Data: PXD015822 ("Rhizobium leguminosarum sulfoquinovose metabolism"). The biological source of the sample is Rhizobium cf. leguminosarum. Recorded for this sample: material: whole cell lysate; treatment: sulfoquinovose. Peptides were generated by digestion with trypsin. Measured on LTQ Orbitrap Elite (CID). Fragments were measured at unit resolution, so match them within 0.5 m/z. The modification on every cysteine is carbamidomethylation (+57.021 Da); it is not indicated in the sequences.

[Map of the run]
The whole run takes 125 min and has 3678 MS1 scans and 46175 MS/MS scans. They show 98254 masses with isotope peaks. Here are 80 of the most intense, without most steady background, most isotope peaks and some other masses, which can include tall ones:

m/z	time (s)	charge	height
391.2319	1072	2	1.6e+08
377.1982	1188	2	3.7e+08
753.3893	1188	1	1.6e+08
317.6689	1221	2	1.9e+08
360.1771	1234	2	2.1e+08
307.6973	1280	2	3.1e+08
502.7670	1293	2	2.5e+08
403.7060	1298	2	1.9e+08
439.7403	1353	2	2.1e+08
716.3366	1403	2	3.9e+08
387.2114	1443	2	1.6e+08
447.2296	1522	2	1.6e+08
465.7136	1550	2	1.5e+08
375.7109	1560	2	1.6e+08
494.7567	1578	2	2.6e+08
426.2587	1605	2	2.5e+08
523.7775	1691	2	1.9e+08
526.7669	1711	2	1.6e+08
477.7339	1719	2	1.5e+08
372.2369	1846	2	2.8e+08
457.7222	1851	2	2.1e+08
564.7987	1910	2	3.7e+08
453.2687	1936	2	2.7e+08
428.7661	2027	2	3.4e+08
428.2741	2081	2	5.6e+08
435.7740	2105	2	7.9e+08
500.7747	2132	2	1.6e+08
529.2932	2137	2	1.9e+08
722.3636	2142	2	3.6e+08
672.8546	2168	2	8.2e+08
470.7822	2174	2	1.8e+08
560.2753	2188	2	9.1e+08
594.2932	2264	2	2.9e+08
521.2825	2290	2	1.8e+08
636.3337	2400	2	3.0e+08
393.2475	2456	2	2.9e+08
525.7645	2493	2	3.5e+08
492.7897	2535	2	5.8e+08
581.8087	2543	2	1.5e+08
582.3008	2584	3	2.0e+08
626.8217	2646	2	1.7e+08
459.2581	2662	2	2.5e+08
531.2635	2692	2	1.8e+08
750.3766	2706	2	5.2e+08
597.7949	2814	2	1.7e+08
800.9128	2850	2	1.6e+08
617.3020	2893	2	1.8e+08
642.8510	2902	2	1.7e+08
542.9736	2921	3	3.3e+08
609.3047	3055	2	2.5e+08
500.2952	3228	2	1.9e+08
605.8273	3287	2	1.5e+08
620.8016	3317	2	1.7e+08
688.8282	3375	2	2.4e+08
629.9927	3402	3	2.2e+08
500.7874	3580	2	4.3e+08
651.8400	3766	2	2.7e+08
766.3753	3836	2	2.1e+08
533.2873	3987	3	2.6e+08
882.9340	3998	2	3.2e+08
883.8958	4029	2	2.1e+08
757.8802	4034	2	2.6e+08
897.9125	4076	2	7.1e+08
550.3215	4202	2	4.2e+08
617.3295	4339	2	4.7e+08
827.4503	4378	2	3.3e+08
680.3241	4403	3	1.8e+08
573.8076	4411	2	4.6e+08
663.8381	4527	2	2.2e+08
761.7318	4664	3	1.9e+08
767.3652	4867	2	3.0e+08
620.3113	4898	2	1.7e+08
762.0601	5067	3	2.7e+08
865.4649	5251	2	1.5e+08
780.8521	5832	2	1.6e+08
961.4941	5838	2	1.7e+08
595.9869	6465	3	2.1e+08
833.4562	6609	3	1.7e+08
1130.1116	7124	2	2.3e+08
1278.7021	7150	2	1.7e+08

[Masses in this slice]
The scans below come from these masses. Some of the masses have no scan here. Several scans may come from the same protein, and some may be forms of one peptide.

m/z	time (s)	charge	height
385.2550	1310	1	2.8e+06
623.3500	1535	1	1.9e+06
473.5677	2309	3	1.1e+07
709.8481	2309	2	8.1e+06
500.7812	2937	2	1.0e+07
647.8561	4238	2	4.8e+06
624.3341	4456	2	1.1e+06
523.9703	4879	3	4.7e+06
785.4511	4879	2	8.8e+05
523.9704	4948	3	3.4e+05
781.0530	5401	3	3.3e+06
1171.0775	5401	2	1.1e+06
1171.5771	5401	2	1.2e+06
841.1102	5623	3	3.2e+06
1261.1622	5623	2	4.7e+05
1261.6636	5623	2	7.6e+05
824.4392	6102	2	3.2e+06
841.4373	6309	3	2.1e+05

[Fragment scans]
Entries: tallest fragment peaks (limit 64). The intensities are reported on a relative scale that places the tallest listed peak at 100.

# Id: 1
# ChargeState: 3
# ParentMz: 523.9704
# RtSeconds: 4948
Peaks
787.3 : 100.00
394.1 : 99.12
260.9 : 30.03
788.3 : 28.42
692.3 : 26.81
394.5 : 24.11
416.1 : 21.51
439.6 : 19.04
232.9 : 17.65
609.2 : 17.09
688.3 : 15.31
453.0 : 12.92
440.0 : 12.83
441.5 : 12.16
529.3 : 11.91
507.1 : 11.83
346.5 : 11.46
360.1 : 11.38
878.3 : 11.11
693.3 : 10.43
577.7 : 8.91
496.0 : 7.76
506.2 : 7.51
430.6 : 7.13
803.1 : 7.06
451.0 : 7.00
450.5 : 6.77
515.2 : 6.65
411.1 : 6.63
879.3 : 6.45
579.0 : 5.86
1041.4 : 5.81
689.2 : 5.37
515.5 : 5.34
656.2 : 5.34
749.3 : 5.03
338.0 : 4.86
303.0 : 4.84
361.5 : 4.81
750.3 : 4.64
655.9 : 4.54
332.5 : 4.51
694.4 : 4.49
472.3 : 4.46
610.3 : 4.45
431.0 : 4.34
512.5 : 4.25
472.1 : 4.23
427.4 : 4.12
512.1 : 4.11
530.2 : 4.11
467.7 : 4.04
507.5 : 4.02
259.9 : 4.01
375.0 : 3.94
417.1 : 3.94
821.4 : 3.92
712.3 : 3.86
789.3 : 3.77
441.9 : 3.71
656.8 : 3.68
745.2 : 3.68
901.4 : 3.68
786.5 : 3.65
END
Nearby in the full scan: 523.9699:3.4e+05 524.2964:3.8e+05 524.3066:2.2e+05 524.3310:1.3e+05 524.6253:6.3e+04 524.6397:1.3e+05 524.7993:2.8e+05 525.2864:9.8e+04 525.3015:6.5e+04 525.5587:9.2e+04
Sequence: TGVHIALGEYLGVLK
Match probability: 0.99
Protein: NAD(P)H-dependent oxidoreductase (HLI17_05630, A0A7Y2W479, Rhizobium laguerreae)
Peak identities: 416.1: y_4, 529.3: y_5, 821.4: y_7, 749.3: b_8, 1041.4: b_10, 577.7: b_11^2, 655.9: b_13^2, 712.3: b_14^2, 346.5: b_7^2 or y_6^2, 439.6: y_8^2 or b_9^2, 692.3: y_6 or b_7, 878.3: b_9 or y_8, 417.1: y_4 M+1, 530.2: y_5 M+1

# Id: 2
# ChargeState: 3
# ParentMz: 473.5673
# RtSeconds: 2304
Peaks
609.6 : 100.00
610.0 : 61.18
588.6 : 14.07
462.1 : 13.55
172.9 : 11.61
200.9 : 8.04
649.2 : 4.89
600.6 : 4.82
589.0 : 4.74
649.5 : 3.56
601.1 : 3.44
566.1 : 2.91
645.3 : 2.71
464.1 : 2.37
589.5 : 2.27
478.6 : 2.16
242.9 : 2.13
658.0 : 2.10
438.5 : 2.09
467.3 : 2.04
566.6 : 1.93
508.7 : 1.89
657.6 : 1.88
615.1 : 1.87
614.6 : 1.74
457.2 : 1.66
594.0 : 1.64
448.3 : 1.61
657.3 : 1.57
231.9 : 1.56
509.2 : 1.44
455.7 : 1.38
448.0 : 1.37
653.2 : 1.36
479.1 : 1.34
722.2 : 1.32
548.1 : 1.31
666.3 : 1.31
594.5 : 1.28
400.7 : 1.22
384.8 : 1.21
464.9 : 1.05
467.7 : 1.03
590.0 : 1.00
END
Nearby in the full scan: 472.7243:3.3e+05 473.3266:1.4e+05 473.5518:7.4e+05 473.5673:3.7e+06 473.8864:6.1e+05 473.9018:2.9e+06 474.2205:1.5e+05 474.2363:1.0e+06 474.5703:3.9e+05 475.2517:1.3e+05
Sequence: SLSDYAHLNEAAK
Match probability: 0.95
Protein: NAD(P)H-dependent oxidoreductase (HLI17_05630, A0A7Y2W479, Rhizobium laguerreae)
Peak identities: 645.3: y_6, 609.6: y_11^2, 200.9: b_2, 172.9: a_2

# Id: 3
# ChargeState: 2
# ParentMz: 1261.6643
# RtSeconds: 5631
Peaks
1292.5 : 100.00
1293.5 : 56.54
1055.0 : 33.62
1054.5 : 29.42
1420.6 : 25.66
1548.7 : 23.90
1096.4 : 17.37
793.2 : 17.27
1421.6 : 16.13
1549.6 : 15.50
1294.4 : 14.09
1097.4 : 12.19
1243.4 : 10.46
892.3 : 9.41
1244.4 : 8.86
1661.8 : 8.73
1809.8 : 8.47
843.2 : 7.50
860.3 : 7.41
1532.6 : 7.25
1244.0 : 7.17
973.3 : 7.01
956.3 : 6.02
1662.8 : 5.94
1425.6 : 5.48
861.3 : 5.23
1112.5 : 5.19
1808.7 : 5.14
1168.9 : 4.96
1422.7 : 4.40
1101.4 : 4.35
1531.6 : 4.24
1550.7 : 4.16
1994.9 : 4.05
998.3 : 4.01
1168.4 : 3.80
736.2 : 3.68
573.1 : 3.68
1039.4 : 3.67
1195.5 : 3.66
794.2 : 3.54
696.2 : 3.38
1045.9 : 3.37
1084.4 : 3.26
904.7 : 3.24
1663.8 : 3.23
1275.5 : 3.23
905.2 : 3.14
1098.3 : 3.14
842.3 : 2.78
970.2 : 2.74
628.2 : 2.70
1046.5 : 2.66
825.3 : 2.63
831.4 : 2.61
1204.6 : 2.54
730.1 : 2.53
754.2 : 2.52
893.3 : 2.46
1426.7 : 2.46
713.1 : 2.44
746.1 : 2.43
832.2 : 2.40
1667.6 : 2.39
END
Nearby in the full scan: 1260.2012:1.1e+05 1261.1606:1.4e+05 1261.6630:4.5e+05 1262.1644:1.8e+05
Sequence: NAIDLGEFIQKPVGFVGYGGVGGAR picked at isotope +1
Match probability: 0.99
Protein: NAD(P)H-dependent oxidoreductase (HLI17_05630, A0A7Y2W479, Rhizobium laguerreae)
Peak identities: 573.1: y_7, 736.2: y_8, 793.2: y_9, 892.3: y_10, 1039.4: y_11, 1096.4: y_12, 1195.5: y_13, 1292.5: y_14, 1420.6: y_15, 1548.7: y_16, 1661.8: y_17, 831.4: y_17^2, 1808.7: y_18, 1994.9: y_20, 1055.0: y_21^2, 1168.4: y_23^2, 713.1: b_7, 860.3: b_8, 973.3: b_9, 1101.4: b_10, 1425.6: b_13, 1275.5: y_14-NH3, 1531.6: y_16-NH3, 696.2: b_7-NH3, 842.3: b_8-H2O, 843.2: b_8-NH3, 956.3: b_9-NH3, 1084.4: b_10-NH3, 794.2: y_9 M+1, 861.3: b_8 M+1, 893.3: y_10 M+1, 1097.4: y_12 M+1, 1293.5: y_14 M+1, 1421.6: y_15 M+1, 1426.7: b_13 M+1, 1549.6: y_16 M+1, 1662.8: y_17 M+1

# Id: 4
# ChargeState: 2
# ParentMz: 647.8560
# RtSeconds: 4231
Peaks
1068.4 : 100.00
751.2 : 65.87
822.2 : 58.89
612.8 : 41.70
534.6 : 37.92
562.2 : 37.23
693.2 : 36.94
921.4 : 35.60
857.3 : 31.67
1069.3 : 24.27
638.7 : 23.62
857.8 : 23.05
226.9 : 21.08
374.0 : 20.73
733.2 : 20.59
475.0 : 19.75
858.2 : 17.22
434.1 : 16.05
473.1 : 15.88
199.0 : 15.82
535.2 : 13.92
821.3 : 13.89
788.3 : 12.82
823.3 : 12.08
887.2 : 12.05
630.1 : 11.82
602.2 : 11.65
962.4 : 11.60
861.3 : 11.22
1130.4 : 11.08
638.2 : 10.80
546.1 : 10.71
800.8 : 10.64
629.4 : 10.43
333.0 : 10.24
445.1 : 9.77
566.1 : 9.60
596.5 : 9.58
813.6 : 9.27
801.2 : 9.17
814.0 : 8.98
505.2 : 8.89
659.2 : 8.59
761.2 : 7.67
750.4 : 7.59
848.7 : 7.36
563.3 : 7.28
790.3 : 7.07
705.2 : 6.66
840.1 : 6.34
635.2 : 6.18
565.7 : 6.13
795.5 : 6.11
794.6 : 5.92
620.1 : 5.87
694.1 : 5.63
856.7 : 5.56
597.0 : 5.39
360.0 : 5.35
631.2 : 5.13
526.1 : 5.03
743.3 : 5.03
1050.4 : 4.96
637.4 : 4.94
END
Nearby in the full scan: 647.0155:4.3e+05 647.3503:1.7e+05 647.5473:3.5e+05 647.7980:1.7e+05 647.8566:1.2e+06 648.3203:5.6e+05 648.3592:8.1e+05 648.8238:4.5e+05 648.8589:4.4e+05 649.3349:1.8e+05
Sequence: LIFVEMGATSVK
Match probability: 0.99
Protein: NAD(P)H-dependent oxidoreductase (HLI17_05630, A0A7Y2W479, Rhizobium laguerreae)
Peak identities: 333.0: y_3, 434.1: y_4, 505.2: y_5, 562.2: y_6, 693.2: y_7, 822.2: y_8, 921.4: y_9, 1068.4: y_10, 534.6: y_10^2, 226.9: b_2, 374.0: b_3, 473.1: b_4, 602.2: b_5, 733.2: b_6, 790.3: b_7, 861.3: b_8, 962.4: b_9, 1050.4: y_10-H2O, 1130.4: b_11-H2O, 199.0: a_2, 445.1: a_4, 705.2: a_6, 638.7: parent-H2O^2, 563.3: y_6 M+1, 694.1: y_7 M+1, 823.3: y_8 M+1, 1069.3: y_10 M+1

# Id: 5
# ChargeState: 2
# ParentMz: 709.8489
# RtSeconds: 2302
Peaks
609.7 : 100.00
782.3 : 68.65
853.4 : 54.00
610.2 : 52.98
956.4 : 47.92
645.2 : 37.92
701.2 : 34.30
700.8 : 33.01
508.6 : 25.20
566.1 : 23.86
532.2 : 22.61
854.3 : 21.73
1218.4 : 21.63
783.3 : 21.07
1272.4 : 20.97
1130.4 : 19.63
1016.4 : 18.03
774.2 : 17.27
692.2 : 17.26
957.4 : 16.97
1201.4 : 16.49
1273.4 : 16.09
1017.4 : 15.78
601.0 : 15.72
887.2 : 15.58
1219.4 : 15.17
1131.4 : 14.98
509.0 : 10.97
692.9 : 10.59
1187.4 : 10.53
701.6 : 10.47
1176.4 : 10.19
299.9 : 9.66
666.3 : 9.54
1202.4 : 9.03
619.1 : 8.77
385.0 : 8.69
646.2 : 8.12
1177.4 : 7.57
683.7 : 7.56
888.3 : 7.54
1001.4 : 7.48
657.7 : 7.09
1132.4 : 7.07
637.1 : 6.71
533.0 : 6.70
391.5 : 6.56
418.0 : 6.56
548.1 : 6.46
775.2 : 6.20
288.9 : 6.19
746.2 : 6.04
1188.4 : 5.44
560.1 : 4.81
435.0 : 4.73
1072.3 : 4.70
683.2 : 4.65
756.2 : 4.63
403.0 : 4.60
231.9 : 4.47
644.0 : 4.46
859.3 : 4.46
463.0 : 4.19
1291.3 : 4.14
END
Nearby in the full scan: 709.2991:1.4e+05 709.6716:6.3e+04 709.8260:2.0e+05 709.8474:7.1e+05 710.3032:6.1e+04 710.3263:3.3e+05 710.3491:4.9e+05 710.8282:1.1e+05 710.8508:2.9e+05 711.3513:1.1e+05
Sequence: SLSDYAHLNEAAK
Match probability: 0.99
Protein: NAD(P)H-dependent oxidoreductase (HLI17_05630, A0A7Y2W479, Rhizobium laguerreae)
Peak identities: 288.9: y_3, 418.0: y_4, 532.2: y_5, 645.2: y_6, 782.3: y_7, 391.5: y_7^2, 853.4: y_8, 1016.4: y_9, 508.6: y_9^2, 1131.4: y_10, 1218.4: y_11, 609.7: y_11^2, 666.3: y_12^2, 403.0: b_4, 566.1: b_5, 637.1: b_6, 774.2: b_7, 887.2: b_8, 1001.4: b_9, 1130.4: b_10, 1201.4: b_11, 1272.4: b_12, 385.0: b_4-H2O, 548.1: b_5-H2O, 619.1: b_6-H2O, 756.2: b_7-H2O, 746.2: a_7, 859.3: a_8, 701.2: parent-H2O^2, 533.0: y_5 M+1, 646.2: y_6 M+1, 775.2: b_7 M+1, 783.3: y_7 M+1, 854.3: y_8 M+1, 888.3: b_8 M+1, 1132.4: y_10 M+1, 1202.4: b_11 M+1, 1219.4: y_11 M+1, 1273.4: b_12 M+1

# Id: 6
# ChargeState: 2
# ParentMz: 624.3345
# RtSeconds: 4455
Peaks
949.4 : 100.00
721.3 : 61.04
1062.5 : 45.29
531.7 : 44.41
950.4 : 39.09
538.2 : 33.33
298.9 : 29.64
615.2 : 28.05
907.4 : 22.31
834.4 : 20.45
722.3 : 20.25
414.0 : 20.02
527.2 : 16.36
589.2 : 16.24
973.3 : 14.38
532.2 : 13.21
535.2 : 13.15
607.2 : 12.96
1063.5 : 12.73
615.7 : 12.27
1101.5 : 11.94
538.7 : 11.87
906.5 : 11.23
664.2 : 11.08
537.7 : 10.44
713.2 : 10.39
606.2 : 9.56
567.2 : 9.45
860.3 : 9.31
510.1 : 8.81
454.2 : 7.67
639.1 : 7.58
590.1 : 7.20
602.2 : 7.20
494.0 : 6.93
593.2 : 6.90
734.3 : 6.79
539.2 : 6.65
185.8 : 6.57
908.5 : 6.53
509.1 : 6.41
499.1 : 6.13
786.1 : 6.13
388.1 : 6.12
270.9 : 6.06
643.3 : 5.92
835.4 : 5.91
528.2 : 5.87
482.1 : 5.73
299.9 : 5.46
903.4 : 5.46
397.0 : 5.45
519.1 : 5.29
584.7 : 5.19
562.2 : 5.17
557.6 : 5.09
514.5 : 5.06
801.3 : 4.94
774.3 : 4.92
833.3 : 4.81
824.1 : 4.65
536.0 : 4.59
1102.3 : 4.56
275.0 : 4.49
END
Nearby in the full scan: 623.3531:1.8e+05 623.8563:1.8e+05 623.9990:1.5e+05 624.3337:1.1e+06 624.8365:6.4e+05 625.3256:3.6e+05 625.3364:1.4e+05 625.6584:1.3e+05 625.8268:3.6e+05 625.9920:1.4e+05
Sequence: NAIDLGEFIQK
Match probability: 0.99
Protein: NAD(P)H-dependent oxidoreductase (HLI17_05630, A0A7Y2W479, Rhizobium laguerreae)
Peak identities: 275.0: y_2, 388.1: y_3, 535.2: y_4, 664.2: y_5, 721.3: y_6, 834.4: y_7, 949.4: y_8, 1062.5: y_9, 531.7: y_9^2, 298.9: b_3, 414.0: b_4, 527.2: b_5, 713.2: b_7, 860.3: b_8, 973.3: b_9, 1101.5: b_10, 397.0: b_4-NH3, 509.1: b_5-H2O, 510.1: b_5-NH3, 567.2: b_6-NH3 or y_10^2, 615.2: parent-H2O^2, 528.2: b_5 M+1, 536.0: y_4 M+1, 722.3: y_6 M+1, 835.4: y_7 M+1, 950.4: y_8 M+1, 1063.5: y_9 M+1, 1102.3: b_10 M+1

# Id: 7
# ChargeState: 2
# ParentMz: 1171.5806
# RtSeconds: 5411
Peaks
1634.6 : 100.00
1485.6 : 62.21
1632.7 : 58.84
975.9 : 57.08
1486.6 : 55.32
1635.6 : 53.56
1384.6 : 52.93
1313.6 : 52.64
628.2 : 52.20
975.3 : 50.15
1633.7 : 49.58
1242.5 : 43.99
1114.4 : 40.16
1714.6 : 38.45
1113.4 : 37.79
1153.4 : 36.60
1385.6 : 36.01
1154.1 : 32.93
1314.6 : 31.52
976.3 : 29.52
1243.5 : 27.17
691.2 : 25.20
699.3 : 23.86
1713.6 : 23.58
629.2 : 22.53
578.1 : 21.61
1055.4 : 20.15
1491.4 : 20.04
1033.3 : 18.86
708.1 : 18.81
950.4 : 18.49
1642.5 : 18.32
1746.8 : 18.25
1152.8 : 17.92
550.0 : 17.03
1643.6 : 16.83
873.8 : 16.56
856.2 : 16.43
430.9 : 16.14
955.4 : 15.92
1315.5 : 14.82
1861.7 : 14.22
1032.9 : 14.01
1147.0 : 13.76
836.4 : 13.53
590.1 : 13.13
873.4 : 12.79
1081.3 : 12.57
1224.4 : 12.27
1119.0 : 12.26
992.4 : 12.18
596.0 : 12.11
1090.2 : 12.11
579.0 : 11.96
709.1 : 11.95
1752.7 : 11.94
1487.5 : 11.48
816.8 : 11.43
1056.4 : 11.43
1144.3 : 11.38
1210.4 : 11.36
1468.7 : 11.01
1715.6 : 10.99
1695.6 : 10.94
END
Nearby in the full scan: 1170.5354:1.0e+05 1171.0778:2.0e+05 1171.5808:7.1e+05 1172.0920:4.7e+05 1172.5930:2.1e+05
Sequence: EFDGFIFTAAEYNHAPTAVLK picked at isotope +1
Match probability: 0.99
Protein: NAD(P)H-dependent oxidoreductase (HLI17_05630, A0A7Y2W479, Rhizobium laguerreae)
Peak identities: 628.2: y_6, 699.3: y_7, 836.4: y_8, 950.4: y_9, 1113.4: y_10, 1242.5: y_11, 1313.6: y_12, 1384.6: y_13, 1485.6: y_14, 1632.7: y_15, 816.8: y_15^2, 873.8: y_16^2, 975.9: y_18^2, 596.0: b_5, 856.2: b_7, 1642.5: b_14, 1713.6: b_15, 1224.4: y_11-H2O, 1468.7: y_14-NH3, 578.1: b_5-H2O, 691.2: b_6-H2O, 1081.3: b_10-H2O, 1210.4: b_11-H2O, 1695.6: b_15-H2O, 629.2: y_6 M+1, 1243.5: y_11 M+1, 1314.6: y_12 M+1, 1385.6: y_13 M+1, 1486.6: y_14 M+1, 1633.7: y_15 M+1, 1643.6: b_14 M+1

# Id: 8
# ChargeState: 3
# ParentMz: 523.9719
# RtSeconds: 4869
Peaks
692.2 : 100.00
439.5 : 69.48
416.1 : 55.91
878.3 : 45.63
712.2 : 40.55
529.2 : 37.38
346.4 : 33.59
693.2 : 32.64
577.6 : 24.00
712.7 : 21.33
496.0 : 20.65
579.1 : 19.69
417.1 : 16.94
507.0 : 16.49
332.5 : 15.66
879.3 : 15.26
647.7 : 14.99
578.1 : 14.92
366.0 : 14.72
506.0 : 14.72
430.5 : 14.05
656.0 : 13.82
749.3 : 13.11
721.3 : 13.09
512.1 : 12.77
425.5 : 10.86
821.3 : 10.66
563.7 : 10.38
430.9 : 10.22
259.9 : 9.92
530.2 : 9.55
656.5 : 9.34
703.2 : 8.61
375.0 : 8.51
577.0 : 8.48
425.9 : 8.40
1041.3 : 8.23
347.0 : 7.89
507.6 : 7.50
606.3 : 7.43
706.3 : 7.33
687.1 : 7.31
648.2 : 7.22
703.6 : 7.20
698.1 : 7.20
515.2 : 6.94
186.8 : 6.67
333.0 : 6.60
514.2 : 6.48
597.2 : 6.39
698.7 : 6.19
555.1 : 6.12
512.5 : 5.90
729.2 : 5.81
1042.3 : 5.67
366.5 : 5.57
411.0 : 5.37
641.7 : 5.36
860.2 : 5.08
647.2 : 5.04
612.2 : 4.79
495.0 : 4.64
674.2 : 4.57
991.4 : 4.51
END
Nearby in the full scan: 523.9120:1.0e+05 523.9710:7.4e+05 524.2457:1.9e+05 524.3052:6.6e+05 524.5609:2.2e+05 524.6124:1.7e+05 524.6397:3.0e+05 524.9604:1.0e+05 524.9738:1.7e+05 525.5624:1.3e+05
Same precursor as scan 1. Recurring here: scan 1's b_8, b_10, b_11^2, b_13^2, b_14^2, y_4, y_5 and y_7.
Sequence: TGVHIALGEYLGVLK
Match probability: 0.99
Protein: NAD(P)H-dependent oxidoreductase (HLI17_05630, A0A7Y2W479, Rhizobium laguerreae)
Peak identities: 259.9: y_2, 416.1: y_4, 529.2: y_5, 821.3: y_7, 411.0: y_7^2, 991.4: y_9, 496.0: y_9^2, 656.5: y_12^2, 706.3: y_13^2, 579.1: b_6, 346.4: b_7^2, 749.3: b_8, 375.0: b_8^2, 1041.3: b_10, 577.6: b_11^2, 606.3: b_12^2, 656.0: b_13^2, 712.2: b_14^2, 366.0: b_8-H2O^2, 597.2: b_12-H2O^2, 703.2: b_14-H2O^2, 430.5: b_9-H2O^2 or y_8-H2O^2, 439.5: b_9^2 or y_8^2, 512.1: b_10-H2O^2 or y_5-NH3, 692.2: y_6 or b_7, 878.3: y_8 or b_9, 417.1: y_4 M+1, 530.2: y_5 M+1, 1042.3: b_10 M+1

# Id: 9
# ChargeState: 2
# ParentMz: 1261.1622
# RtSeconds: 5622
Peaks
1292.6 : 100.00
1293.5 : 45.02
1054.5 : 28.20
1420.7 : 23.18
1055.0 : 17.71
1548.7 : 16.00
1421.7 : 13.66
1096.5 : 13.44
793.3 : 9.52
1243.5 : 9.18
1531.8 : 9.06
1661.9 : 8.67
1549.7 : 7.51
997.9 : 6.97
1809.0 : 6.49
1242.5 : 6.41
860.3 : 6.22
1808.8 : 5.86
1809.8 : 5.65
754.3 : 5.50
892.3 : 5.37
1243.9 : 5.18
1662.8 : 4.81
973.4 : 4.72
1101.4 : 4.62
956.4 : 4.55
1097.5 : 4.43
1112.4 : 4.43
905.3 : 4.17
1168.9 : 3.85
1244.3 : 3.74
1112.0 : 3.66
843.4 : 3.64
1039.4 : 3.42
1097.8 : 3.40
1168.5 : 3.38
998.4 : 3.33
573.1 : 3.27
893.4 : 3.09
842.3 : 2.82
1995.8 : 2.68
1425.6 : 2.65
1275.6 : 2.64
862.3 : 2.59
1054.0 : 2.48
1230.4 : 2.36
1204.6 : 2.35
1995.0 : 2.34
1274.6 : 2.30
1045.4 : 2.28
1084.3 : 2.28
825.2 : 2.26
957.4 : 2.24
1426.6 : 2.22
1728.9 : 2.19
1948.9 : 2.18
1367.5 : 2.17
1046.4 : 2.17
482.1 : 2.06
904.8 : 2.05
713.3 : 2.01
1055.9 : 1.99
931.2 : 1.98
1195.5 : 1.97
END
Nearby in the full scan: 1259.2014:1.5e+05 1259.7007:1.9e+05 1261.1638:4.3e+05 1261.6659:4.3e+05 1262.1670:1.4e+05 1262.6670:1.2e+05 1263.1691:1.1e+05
Against scan 6, this peptide measures about 1273.66 Da heavier. Recurring here: scan 6's b_7, b_8, b_9 and b_10. Moved by the same mass, divided by the ion's charge: that scan's y_2 to 1548.7 (y_16 here), y_3 to 1661.9 (y_17 here), y_4 to 1809.0 (y_18 here), y_6 to 1995.0 (y_20 here), y_9^2 to 1168.5 (y_23^2 here).
Sequence: NAIDLGEFIQKPVGFVGYGGVGGAR
Match probability: 0.99
Protein: NAD(P)H-dependent oxidoreductase (HLI17_05630, A0A7Y2W479, Rhizobium laguerreae)
Peak identities: 573.1: y_7, 793.3: y_9, 892.3: y_10, 1039.4: y_11, 1096.5: y_12, 1195.5: y_13, 1292.6: y_14, 1420.7: y_15, 1548.7: y_16, 1661.9: y_17, 1809.0: y_18, 904.8: y_18^2, 1995.0: y_20, 997.9: y_20^2, 1054.5: y_21^2, 1112.0: y_22^2, 1168.5: y_23^2, 713.3: b_7, 860.3: b_8, 973.4: b_9, 1101.4: b_10, 1425.6: b_13, 1728.9: b_16, 1948.9: b_18, 1274.6: y_14-H2O, 1275.6: y_14-NH3, 1531.8: y_16-NH3, 842.3: b_8-H2O, 843.4: b_8-NH3, 956.4: b_9-NH3, 1084.3: b_10-NH3, 893.4: y_10 M+1, 957.4: b_9-NH3 M+1, 1097.5: y_12 M+1, 1293.5: y_14 M+1, 1421.7: y_15 M+1, 1426.6: b_13 M+1, 1549.7: y_16 M+1, 1662.8: y_17 M+1, 1809.8: y_18 M+1, 1995.8: y_20 M+1

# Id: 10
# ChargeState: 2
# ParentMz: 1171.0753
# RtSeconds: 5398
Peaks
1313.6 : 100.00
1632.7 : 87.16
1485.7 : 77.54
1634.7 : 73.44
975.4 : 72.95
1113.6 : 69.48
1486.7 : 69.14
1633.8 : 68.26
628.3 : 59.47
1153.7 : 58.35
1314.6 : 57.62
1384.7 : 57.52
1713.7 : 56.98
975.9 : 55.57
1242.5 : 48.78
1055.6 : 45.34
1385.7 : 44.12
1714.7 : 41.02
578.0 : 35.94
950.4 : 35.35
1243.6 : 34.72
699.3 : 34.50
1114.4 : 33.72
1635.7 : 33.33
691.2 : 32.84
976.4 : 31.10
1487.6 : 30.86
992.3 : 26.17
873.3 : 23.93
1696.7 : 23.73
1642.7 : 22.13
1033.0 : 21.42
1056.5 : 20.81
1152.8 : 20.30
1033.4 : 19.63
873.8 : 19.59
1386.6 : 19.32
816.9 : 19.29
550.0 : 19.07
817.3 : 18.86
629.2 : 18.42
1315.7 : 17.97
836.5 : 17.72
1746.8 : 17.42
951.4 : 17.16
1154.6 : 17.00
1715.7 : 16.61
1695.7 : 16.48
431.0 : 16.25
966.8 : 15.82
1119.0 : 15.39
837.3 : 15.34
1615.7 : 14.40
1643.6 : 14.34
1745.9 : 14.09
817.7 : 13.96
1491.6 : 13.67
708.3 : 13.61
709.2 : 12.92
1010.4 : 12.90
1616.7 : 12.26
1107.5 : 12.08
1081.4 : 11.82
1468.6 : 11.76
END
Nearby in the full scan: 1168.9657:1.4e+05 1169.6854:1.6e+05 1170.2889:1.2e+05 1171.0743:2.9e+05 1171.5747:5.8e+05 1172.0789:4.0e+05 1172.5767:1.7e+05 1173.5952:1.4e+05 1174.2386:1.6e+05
Sequence: EFDGFIFTAAEYNHAPTAVLK
Match probability: 0.99
Protein: NAD(P)H-dependent oxidoreductase (HLI17_05630, A0A7Y2W479, Rhizobium laguerreae)
Peak identities: 628.3: y_6, 699.3: y_7, 836.5: y_8, 950.4: y_9, 1113.6: y_10, 1242.5: y_11, 1313.6: y_12, 1384.7: y_13, 1485.7: y_14, 1632.7: y_15, 816.9: y_15^2, 1745.9: y_16, 873.3: y_16^2, 975.4: y_18^2, 1033.0: y_19^2, 1642.7: b_14, 1713.7: b_15, 1468.6: y_14-NH3, 1615.7: y_15-NH3, 431.0: b_4-H2O, 691.2: b_6-H2O, 1010.4: b_9-H2O, 1081.4: b_10-H2O, 1695.7: b_15-H2O, 1696.7: b_15-NH3, 629.2: y_6 M+1, 951.4: y_9 M+1, 1114.4: y_10 M+1, 1243.6: y_11 M+1, 1314.6: y_12 M+1, 1385.7: y_13 M+1, 1486.7: y_14 M+1, 1616.7: y_15-NH3 M+1, 1633.8: y_15 M+1, 1643.6: b_14 M+1, 1714.7: b_15 M+1, 1746.8: y_16 M+1

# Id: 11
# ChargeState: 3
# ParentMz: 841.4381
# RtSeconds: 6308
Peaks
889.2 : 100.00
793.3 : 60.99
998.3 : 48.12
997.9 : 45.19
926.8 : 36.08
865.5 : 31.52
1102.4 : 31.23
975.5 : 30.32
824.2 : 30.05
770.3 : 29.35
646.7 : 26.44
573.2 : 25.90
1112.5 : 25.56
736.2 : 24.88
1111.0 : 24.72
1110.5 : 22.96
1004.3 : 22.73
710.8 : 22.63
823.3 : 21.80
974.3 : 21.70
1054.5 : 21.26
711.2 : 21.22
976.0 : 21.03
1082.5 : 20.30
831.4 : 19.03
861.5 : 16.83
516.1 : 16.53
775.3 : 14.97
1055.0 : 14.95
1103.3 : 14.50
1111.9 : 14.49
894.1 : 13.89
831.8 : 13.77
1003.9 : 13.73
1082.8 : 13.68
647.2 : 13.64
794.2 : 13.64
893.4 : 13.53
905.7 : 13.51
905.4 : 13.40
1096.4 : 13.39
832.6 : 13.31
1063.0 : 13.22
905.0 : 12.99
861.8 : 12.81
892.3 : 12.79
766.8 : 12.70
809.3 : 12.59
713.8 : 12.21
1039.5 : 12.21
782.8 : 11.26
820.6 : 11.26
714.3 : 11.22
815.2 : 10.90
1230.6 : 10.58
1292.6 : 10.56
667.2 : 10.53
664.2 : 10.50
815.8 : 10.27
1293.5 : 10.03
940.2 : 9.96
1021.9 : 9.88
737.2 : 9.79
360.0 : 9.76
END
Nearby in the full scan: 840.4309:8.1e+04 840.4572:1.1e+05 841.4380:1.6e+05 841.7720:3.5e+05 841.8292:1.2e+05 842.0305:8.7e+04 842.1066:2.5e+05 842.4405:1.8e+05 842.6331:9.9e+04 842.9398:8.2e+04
Compared with scan 9, this peptide measures about 0.98 Da heavier. Recurring here: scan 9's y_9, y_10, y_11, y_12, y_14, y_20^2, y_21^2 and y_22^2.
Sequence: N[+0.9840]AIDLGEFIQKPVGFVGYGGVGGAR
Match probability: 0.90
Protein: NAD(P)H-dependent oxidoreductase (HLI17_05630, A0A7Y2W479, Rhizobium laguerreae)
Peak identities: 360.0: y_4, 516.1: y_6, 573.2: y_7, 736.2: y_8, 793.3: y_9, 892.3: y_10, 1039.5: y_11, 1096.4: y_12, 1292.6: y_14, 710.8: y_15^2, 831.4: y_17^2, 905.4: y_18^2, 998.3: y_20^2, 1054.5: y_21^2, 1112.5: y_22^2, 714.3: b_7, 974.3: b_9, 1102.4: b_10, 1230.6: b_11, 664.2: b_12^2, 713.8: b_13^2, 815.8: b_15^2, 865.5: b_16^2, 894.1: b_17^2, 975.5: b_18^2, 1003.9: b_19^2, 1082.5: b_21^2, 1111.0: b_22^2, 646.7: y_14^2 or y_19^3, 775.3: y_9-H2O or y_16^2, 737.2: y_8 M+1, 794.2: y_9 M+1, 1103.3: b_10 M+1, 1293.5: y_14 M+1

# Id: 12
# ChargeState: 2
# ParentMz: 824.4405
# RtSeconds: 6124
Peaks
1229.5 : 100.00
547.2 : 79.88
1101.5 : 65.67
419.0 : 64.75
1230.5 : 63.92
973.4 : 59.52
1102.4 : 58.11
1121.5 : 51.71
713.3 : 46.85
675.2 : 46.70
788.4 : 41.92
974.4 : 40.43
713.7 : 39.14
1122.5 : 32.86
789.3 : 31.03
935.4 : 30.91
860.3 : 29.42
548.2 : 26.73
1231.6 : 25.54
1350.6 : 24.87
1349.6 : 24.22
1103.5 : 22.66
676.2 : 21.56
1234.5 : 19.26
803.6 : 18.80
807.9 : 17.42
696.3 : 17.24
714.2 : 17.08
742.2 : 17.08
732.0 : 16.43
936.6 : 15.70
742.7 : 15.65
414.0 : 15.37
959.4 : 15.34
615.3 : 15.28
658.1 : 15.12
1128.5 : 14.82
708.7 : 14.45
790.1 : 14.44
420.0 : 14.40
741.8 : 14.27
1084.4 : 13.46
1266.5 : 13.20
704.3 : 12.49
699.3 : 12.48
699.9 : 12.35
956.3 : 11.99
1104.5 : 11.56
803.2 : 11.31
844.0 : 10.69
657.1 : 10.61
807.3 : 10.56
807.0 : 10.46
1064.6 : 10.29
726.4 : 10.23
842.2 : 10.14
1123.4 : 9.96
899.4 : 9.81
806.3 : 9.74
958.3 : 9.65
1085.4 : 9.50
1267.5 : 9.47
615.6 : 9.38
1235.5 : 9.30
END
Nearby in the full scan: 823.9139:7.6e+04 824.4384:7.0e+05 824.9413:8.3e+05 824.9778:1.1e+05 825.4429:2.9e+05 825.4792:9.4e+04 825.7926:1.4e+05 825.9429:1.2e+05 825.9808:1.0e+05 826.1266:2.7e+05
Compared with scan 6, the neutral mass is about 400.21 Da heavier. The peaks in common include scan 6's b_4, b_7, b_8, b_9 and b_10. Shifted by that mass: scan 6's y_3 to 788.4 (y_7 here), y_4 to 935.4 (y_8 here), y_5 to 1064.6 (y_9 here), y_6 to 1121.5 (y_10 here), y_7 to 1234.5 (y_11 here).
Sequence: NAIDLGEFIQKPVGF
Match probability: 0.99
Protein: NAD(P)H-dependent oxidoreductase (HLI17_05630, A0A7Y2W479, Rhizobium laguerreae)
Peak identities: 419.0: y_4, 547.2: y_5, 788.4: y_7, 935.4: y_8, 1064.6: y_9, 1121.5: y_10, 1234.5: y_11, 1349.6: y_12, 732.0: y_13^2, 414.0: b_4, 713.3: b_7, 860.3: b_8, 973.4: b_9, 1101.5: b_10, 1229.5: b_11, 842.2: b_8-H2O, 956.3: b_9-NH3, 1084.4: b_10-NH3, 675.2: y_6 or y_12^2, 420.0: y_4 M+1, 548.2: y_5 M+1, 974.4: b_9 M+1, 1085.4: b_10-NH3 M+1, 1102.4: b_10 M+1, 1122.5: y_10 M+1, 1230.5: b_11 M+1, 1235.5: y_11 M+1, 1350.6: y_12 M+1

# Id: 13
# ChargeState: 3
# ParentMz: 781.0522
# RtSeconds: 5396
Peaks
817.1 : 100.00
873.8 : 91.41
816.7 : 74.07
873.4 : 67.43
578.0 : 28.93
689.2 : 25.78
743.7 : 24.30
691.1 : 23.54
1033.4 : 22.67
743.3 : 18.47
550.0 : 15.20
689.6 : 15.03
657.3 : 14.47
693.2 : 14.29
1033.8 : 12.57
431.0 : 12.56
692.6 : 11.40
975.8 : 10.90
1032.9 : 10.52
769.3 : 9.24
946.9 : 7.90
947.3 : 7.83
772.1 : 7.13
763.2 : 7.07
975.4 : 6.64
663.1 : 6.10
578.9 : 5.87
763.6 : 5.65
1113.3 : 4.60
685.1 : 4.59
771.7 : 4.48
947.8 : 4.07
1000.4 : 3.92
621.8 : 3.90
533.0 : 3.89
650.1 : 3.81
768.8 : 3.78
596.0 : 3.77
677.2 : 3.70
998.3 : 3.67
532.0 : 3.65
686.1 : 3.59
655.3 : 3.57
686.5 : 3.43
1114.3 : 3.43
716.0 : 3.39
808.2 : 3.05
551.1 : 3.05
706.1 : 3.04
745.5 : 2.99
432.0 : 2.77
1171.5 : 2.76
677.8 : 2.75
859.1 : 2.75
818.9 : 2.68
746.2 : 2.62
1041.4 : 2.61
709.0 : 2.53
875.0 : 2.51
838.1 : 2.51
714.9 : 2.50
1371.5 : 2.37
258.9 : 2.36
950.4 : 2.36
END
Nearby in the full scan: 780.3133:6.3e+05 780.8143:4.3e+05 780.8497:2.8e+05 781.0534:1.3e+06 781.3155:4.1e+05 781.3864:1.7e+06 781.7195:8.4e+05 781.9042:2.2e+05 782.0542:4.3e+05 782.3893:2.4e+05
Same neutral mass as scan 10, at another charge and at about the same time. Shared peaks include scan 10's y_9, y_15^2, y_16^2, y_18^2 and y_19^2.
Sequence: EFDGFIFTAAEYNHAPTAVLK
Match probability: 0.99
Protein: NAD(P)H-dependent oxidoreductase (HLI17_05630, A0A7Y2W479, Rhizobium laguerreae)
Peak identities: 950.4: y_9, 621.8: y_11^2, 657.3: y_12^2, 693.2: y_13^2, 743.7: y_14^2, 817.1: y_15^2, 873.8: y_16^2, 975.8: y_18^2, 1033.4: y_19^2, 689.2: y_19^3, 431.0: b_4-H2O, 432.0: b_4-H2O M+1

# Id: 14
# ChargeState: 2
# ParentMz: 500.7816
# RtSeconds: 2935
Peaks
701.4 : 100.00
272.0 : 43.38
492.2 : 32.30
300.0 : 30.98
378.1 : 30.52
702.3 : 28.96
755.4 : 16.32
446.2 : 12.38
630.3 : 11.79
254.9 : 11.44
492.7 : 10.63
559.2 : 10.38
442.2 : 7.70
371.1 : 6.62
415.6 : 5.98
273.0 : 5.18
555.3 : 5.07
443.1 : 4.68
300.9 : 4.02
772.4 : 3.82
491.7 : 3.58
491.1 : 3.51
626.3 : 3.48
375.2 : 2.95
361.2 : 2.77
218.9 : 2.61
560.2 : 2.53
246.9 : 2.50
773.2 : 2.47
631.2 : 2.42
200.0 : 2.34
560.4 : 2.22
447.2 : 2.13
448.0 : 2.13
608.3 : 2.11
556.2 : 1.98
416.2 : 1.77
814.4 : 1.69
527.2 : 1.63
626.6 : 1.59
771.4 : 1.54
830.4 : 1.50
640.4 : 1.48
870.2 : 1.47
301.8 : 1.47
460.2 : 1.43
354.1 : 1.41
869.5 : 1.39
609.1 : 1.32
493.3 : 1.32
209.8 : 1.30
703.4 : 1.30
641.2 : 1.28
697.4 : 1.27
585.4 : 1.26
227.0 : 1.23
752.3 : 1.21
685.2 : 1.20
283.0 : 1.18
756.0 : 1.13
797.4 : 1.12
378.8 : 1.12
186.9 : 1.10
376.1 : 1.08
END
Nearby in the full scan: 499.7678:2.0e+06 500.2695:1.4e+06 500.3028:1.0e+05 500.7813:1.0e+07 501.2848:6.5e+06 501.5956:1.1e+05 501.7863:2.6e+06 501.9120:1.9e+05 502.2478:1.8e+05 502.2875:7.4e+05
Sequence: WIAAIAAER
Match probability: 0.99
Protein: NAD(P)H-dependent oxidoreductase (HLI17_05630, A0A7Y2W479, Rhizobium laguerreae)
Peak identities: 375.2: y_3, 446.2: y_4, 559.2: y_5, 630.3: y_6, 701.4: y_7, 300.0: b_2, 371.1: b_3, 442.2: b_4, 555.3: b_5, 626.3: b_6, 608.3: b_6-H2O, 272.0: a_2, 491.7: parent-H2O^2, 492.7: parent-NH3^2, 376.1: y_3 M+1, 447.2: y_4 M+1, 556.2: b_5 M+1, 560.2: y_5 M+1, 631.2: y_6 M+1, 702.3: y_7 M+1

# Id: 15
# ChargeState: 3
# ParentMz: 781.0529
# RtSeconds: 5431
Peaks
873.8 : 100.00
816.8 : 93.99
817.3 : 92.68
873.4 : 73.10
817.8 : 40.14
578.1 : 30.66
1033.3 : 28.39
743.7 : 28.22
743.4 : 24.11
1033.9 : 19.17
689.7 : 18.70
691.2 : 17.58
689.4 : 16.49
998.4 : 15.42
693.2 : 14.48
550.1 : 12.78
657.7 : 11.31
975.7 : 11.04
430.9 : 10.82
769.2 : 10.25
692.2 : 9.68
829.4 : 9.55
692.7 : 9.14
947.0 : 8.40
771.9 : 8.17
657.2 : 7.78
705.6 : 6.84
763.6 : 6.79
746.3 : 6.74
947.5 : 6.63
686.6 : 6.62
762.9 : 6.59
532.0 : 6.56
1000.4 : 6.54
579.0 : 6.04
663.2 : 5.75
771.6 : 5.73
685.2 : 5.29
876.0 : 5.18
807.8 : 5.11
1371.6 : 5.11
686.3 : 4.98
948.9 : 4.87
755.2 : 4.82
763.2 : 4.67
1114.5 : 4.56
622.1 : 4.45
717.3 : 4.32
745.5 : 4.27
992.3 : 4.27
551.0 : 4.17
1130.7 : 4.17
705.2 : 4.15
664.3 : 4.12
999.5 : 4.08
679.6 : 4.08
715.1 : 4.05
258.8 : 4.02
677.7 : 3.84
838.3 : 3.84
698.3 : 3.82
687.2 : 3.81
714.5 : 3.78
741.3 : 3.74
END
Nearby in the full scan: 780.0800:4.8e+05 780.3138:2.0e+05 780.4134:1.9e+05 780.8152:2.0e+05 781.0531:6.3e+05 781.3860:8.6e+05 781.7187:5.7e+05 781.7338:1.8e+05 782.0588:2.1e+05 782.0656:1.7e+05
Same neutral mass as scan 10, at another charge. The peaks in common include scan 10's y_15^2, y_16^2, y_18^2 and y_19^2.
Sequence: EFDGFIFTAAEYNHAPTAVLK
Match probability: 0.99
Protein: NAD(P)H-dependent oxidoreductase (HLI17_05630, A0A7Y2W479, Rhizobium laguerreae)
Peak identities: 622.1: y_11^2, 657.7: y_12^2, 693.2: y_13^2, 743.7: y_14^2, 816.8: y_15^2, 873.8: y_16^2, 947.0: y_17^2, 975.7: y_18^2, 1033.3: y_19^2, 689.4: y_19^3, 550.1: b_10^2, 578.1: b_5-H2O, 691.2: b_6-H2O, 838.3: b_7-H2O, 579.0: b_5-H2O M+1, 692.2: b_6-H2O M+1

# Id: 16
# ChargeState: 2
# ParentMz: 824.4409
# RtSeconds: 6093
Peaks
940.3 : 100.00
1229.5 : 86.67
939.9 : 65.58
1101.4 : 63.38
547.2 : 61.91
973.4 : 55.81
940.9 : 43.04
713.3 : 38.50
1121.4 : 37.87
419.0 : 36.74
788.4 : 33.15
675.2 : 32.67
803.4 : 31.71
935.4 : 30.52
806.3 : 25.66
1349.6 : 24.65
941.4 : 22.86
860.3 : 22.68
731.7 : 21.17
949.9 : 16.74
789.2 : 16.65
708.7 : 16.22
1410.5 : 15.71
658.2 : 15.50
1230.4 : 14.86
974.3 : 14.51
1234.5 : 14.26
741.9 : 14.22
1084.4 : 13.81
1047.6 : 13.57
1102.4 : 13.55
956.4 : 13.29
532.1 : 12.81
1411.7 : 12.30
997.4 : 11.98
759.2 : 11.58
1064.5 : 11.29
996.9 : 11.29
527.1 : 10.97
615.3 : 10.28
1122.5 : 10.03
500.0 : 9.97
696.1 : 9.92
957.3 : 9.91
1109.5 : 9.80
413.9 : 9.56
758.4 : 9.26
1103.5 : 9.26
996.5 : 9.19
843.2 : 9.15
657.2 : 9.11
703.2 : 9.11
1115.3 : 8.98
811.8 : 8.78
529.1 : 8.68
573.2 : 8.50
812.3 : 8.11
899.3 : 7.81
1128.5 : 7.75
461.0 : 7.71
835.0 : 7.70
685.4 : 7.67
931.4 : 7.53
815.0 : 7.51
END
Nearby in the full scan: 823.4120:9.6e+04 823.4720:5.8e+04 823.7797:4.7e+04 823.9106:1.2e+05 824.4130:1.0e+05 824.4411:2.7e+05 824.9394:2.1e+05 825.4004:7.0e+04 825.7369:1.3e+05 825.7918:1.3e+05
The same precursor as scan 12. The peaks in common include scan 12's y_5, y_7, y_8, y_9, y_10, y_11, y_12 and y_13^2.
Sequence: NAIDLGEFIQKPVGF
Match probability: 0.99
Protein: NAD(P)H-dependent oxidoreductase (HLI17_05630, A0A7Y2W479, Rhizobium laguerreae)
Peak identities: 419.0: y_4, 547.2: y_5, 675.2: y_6, 788.4: y_7, 935.4: y_8, 1064.5: y_9, 1121.4: y_10, 1234.5: y_11, 1349.6: y_12, 731.7: y_13^2, 413.9: b_4, 527.1: b_5, 713.3: b_7, 860.3: b_8, 973.4: b_9, 1101.4: b_10, 1229.5: b_11, 615.3: b_11^2, 741.9: b_14^2, 529.1: y_5-H2O, 657.2: y_6-H2O, 658.2: y_6-NH3, 696.1: b_7-NH3, 843.2: b_8-NH3, 956.4: b_9-NH3, 1084.4: b_10-NH3, 789.2: y_7 M+1, 957.3: b_9-NH3 M+1, 974.3: b_9 M+1, 1102.4: b_10 M+1, 1122.5: y_10 M+1, 1230.4: b_11 M+1

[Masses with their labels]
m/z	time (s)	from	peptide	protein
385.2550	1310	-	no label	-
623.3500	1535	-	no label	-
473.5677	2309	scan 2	SLSDYAHLNEAAK	NAD(P)H-dependent oxidoreductase (A0A7Y2W479)
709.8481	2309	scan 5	SLSDYAHLNEAAK	NAD(P)H-dependent oxidoreductase (A0A7Y2W479)
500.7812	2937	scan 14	WIAAIAAER	NAD(P)H-dependent oxidoreductase (A0A7Y2W479)
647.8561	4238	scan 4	LIFVEMGATSVK	NAD(P)H-dependent oxidoreductase (A0A7Y2W479)
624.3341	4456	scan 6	NAIDLGEFIQK	NAD(P)H-dependent oxidoreductase (A0A7Y2W479)
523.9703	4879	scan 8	TGVHIALGEYLGVLK	NAD(P)H-dependent oxidoreductase (A0A7Y2W479)
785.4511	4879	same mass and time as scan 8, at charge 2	TGVHIALGEYLGVLK	NAD(P)H-dependent oxidoreductase (A0A7Y2W479)
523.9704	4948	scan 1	TGVHIALGEYLGVLK	NAD(P)H-dependent oxidoreductase (A0A7Y2W479)
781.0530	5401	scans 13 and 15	EFDGFIFTAAEYNHAPTAVLK	NAD(P)H-dependent oxidoreductase (A0A7Y2W479)
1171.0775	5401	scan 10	EFDGFIFTAAEYNHAPTAVLK	NAD(P)H-dependent oxidoreductase (A0A7Y2W479)
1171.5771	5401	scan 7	EFDGFIFTAAEYNHAPTAVLK picked at isotope +1	NAD(P)H-dependent oxidoreductase (A0A7Y2W479)
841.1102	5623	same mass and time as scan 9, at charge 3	NAIDLGEFIQKPVGFVGYGGVGGAR	NAD(P)H-dependent oxidoreductase (A0A7Y2W479)
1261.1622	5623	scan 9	NAIDLGEFIQKPVGFVGYGGVGGAR	NAD(P)H-dependent oxidoreductase (A0A7Y2W479)
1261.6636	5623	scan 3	NAIDLGEFIQKPVGFVGYGGVGGAR picked at isotope +1	NAD(P)H-dependent oxidoreductase (A0A7Y2W479)
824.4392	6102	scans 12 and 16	NAIDLGEFIQKPVGF	NAD(P)H-dependent oxidoreductase (A0A7Y2W479)
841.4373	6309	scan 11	N[+0.9840]AIDLGEFIQKPVGFVGYGGVGGAR	NAD(P)H-dependent oxidoreductase (A0A7Y2W479)

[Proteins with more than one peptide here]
- Scans 1, 2, 3, 4, 5, 6, 7, 8, 9, 10, 11, 12, 13, 14, 15 and 16: 8 peptides of NAD(P)H-dependent oxidoreductase (HLI17_05630, A0A7Y2W479, Rhizobium laguerreae). These scans cover residues 25-33, 73-118, 125-151 and 155-167 of its 190 residues.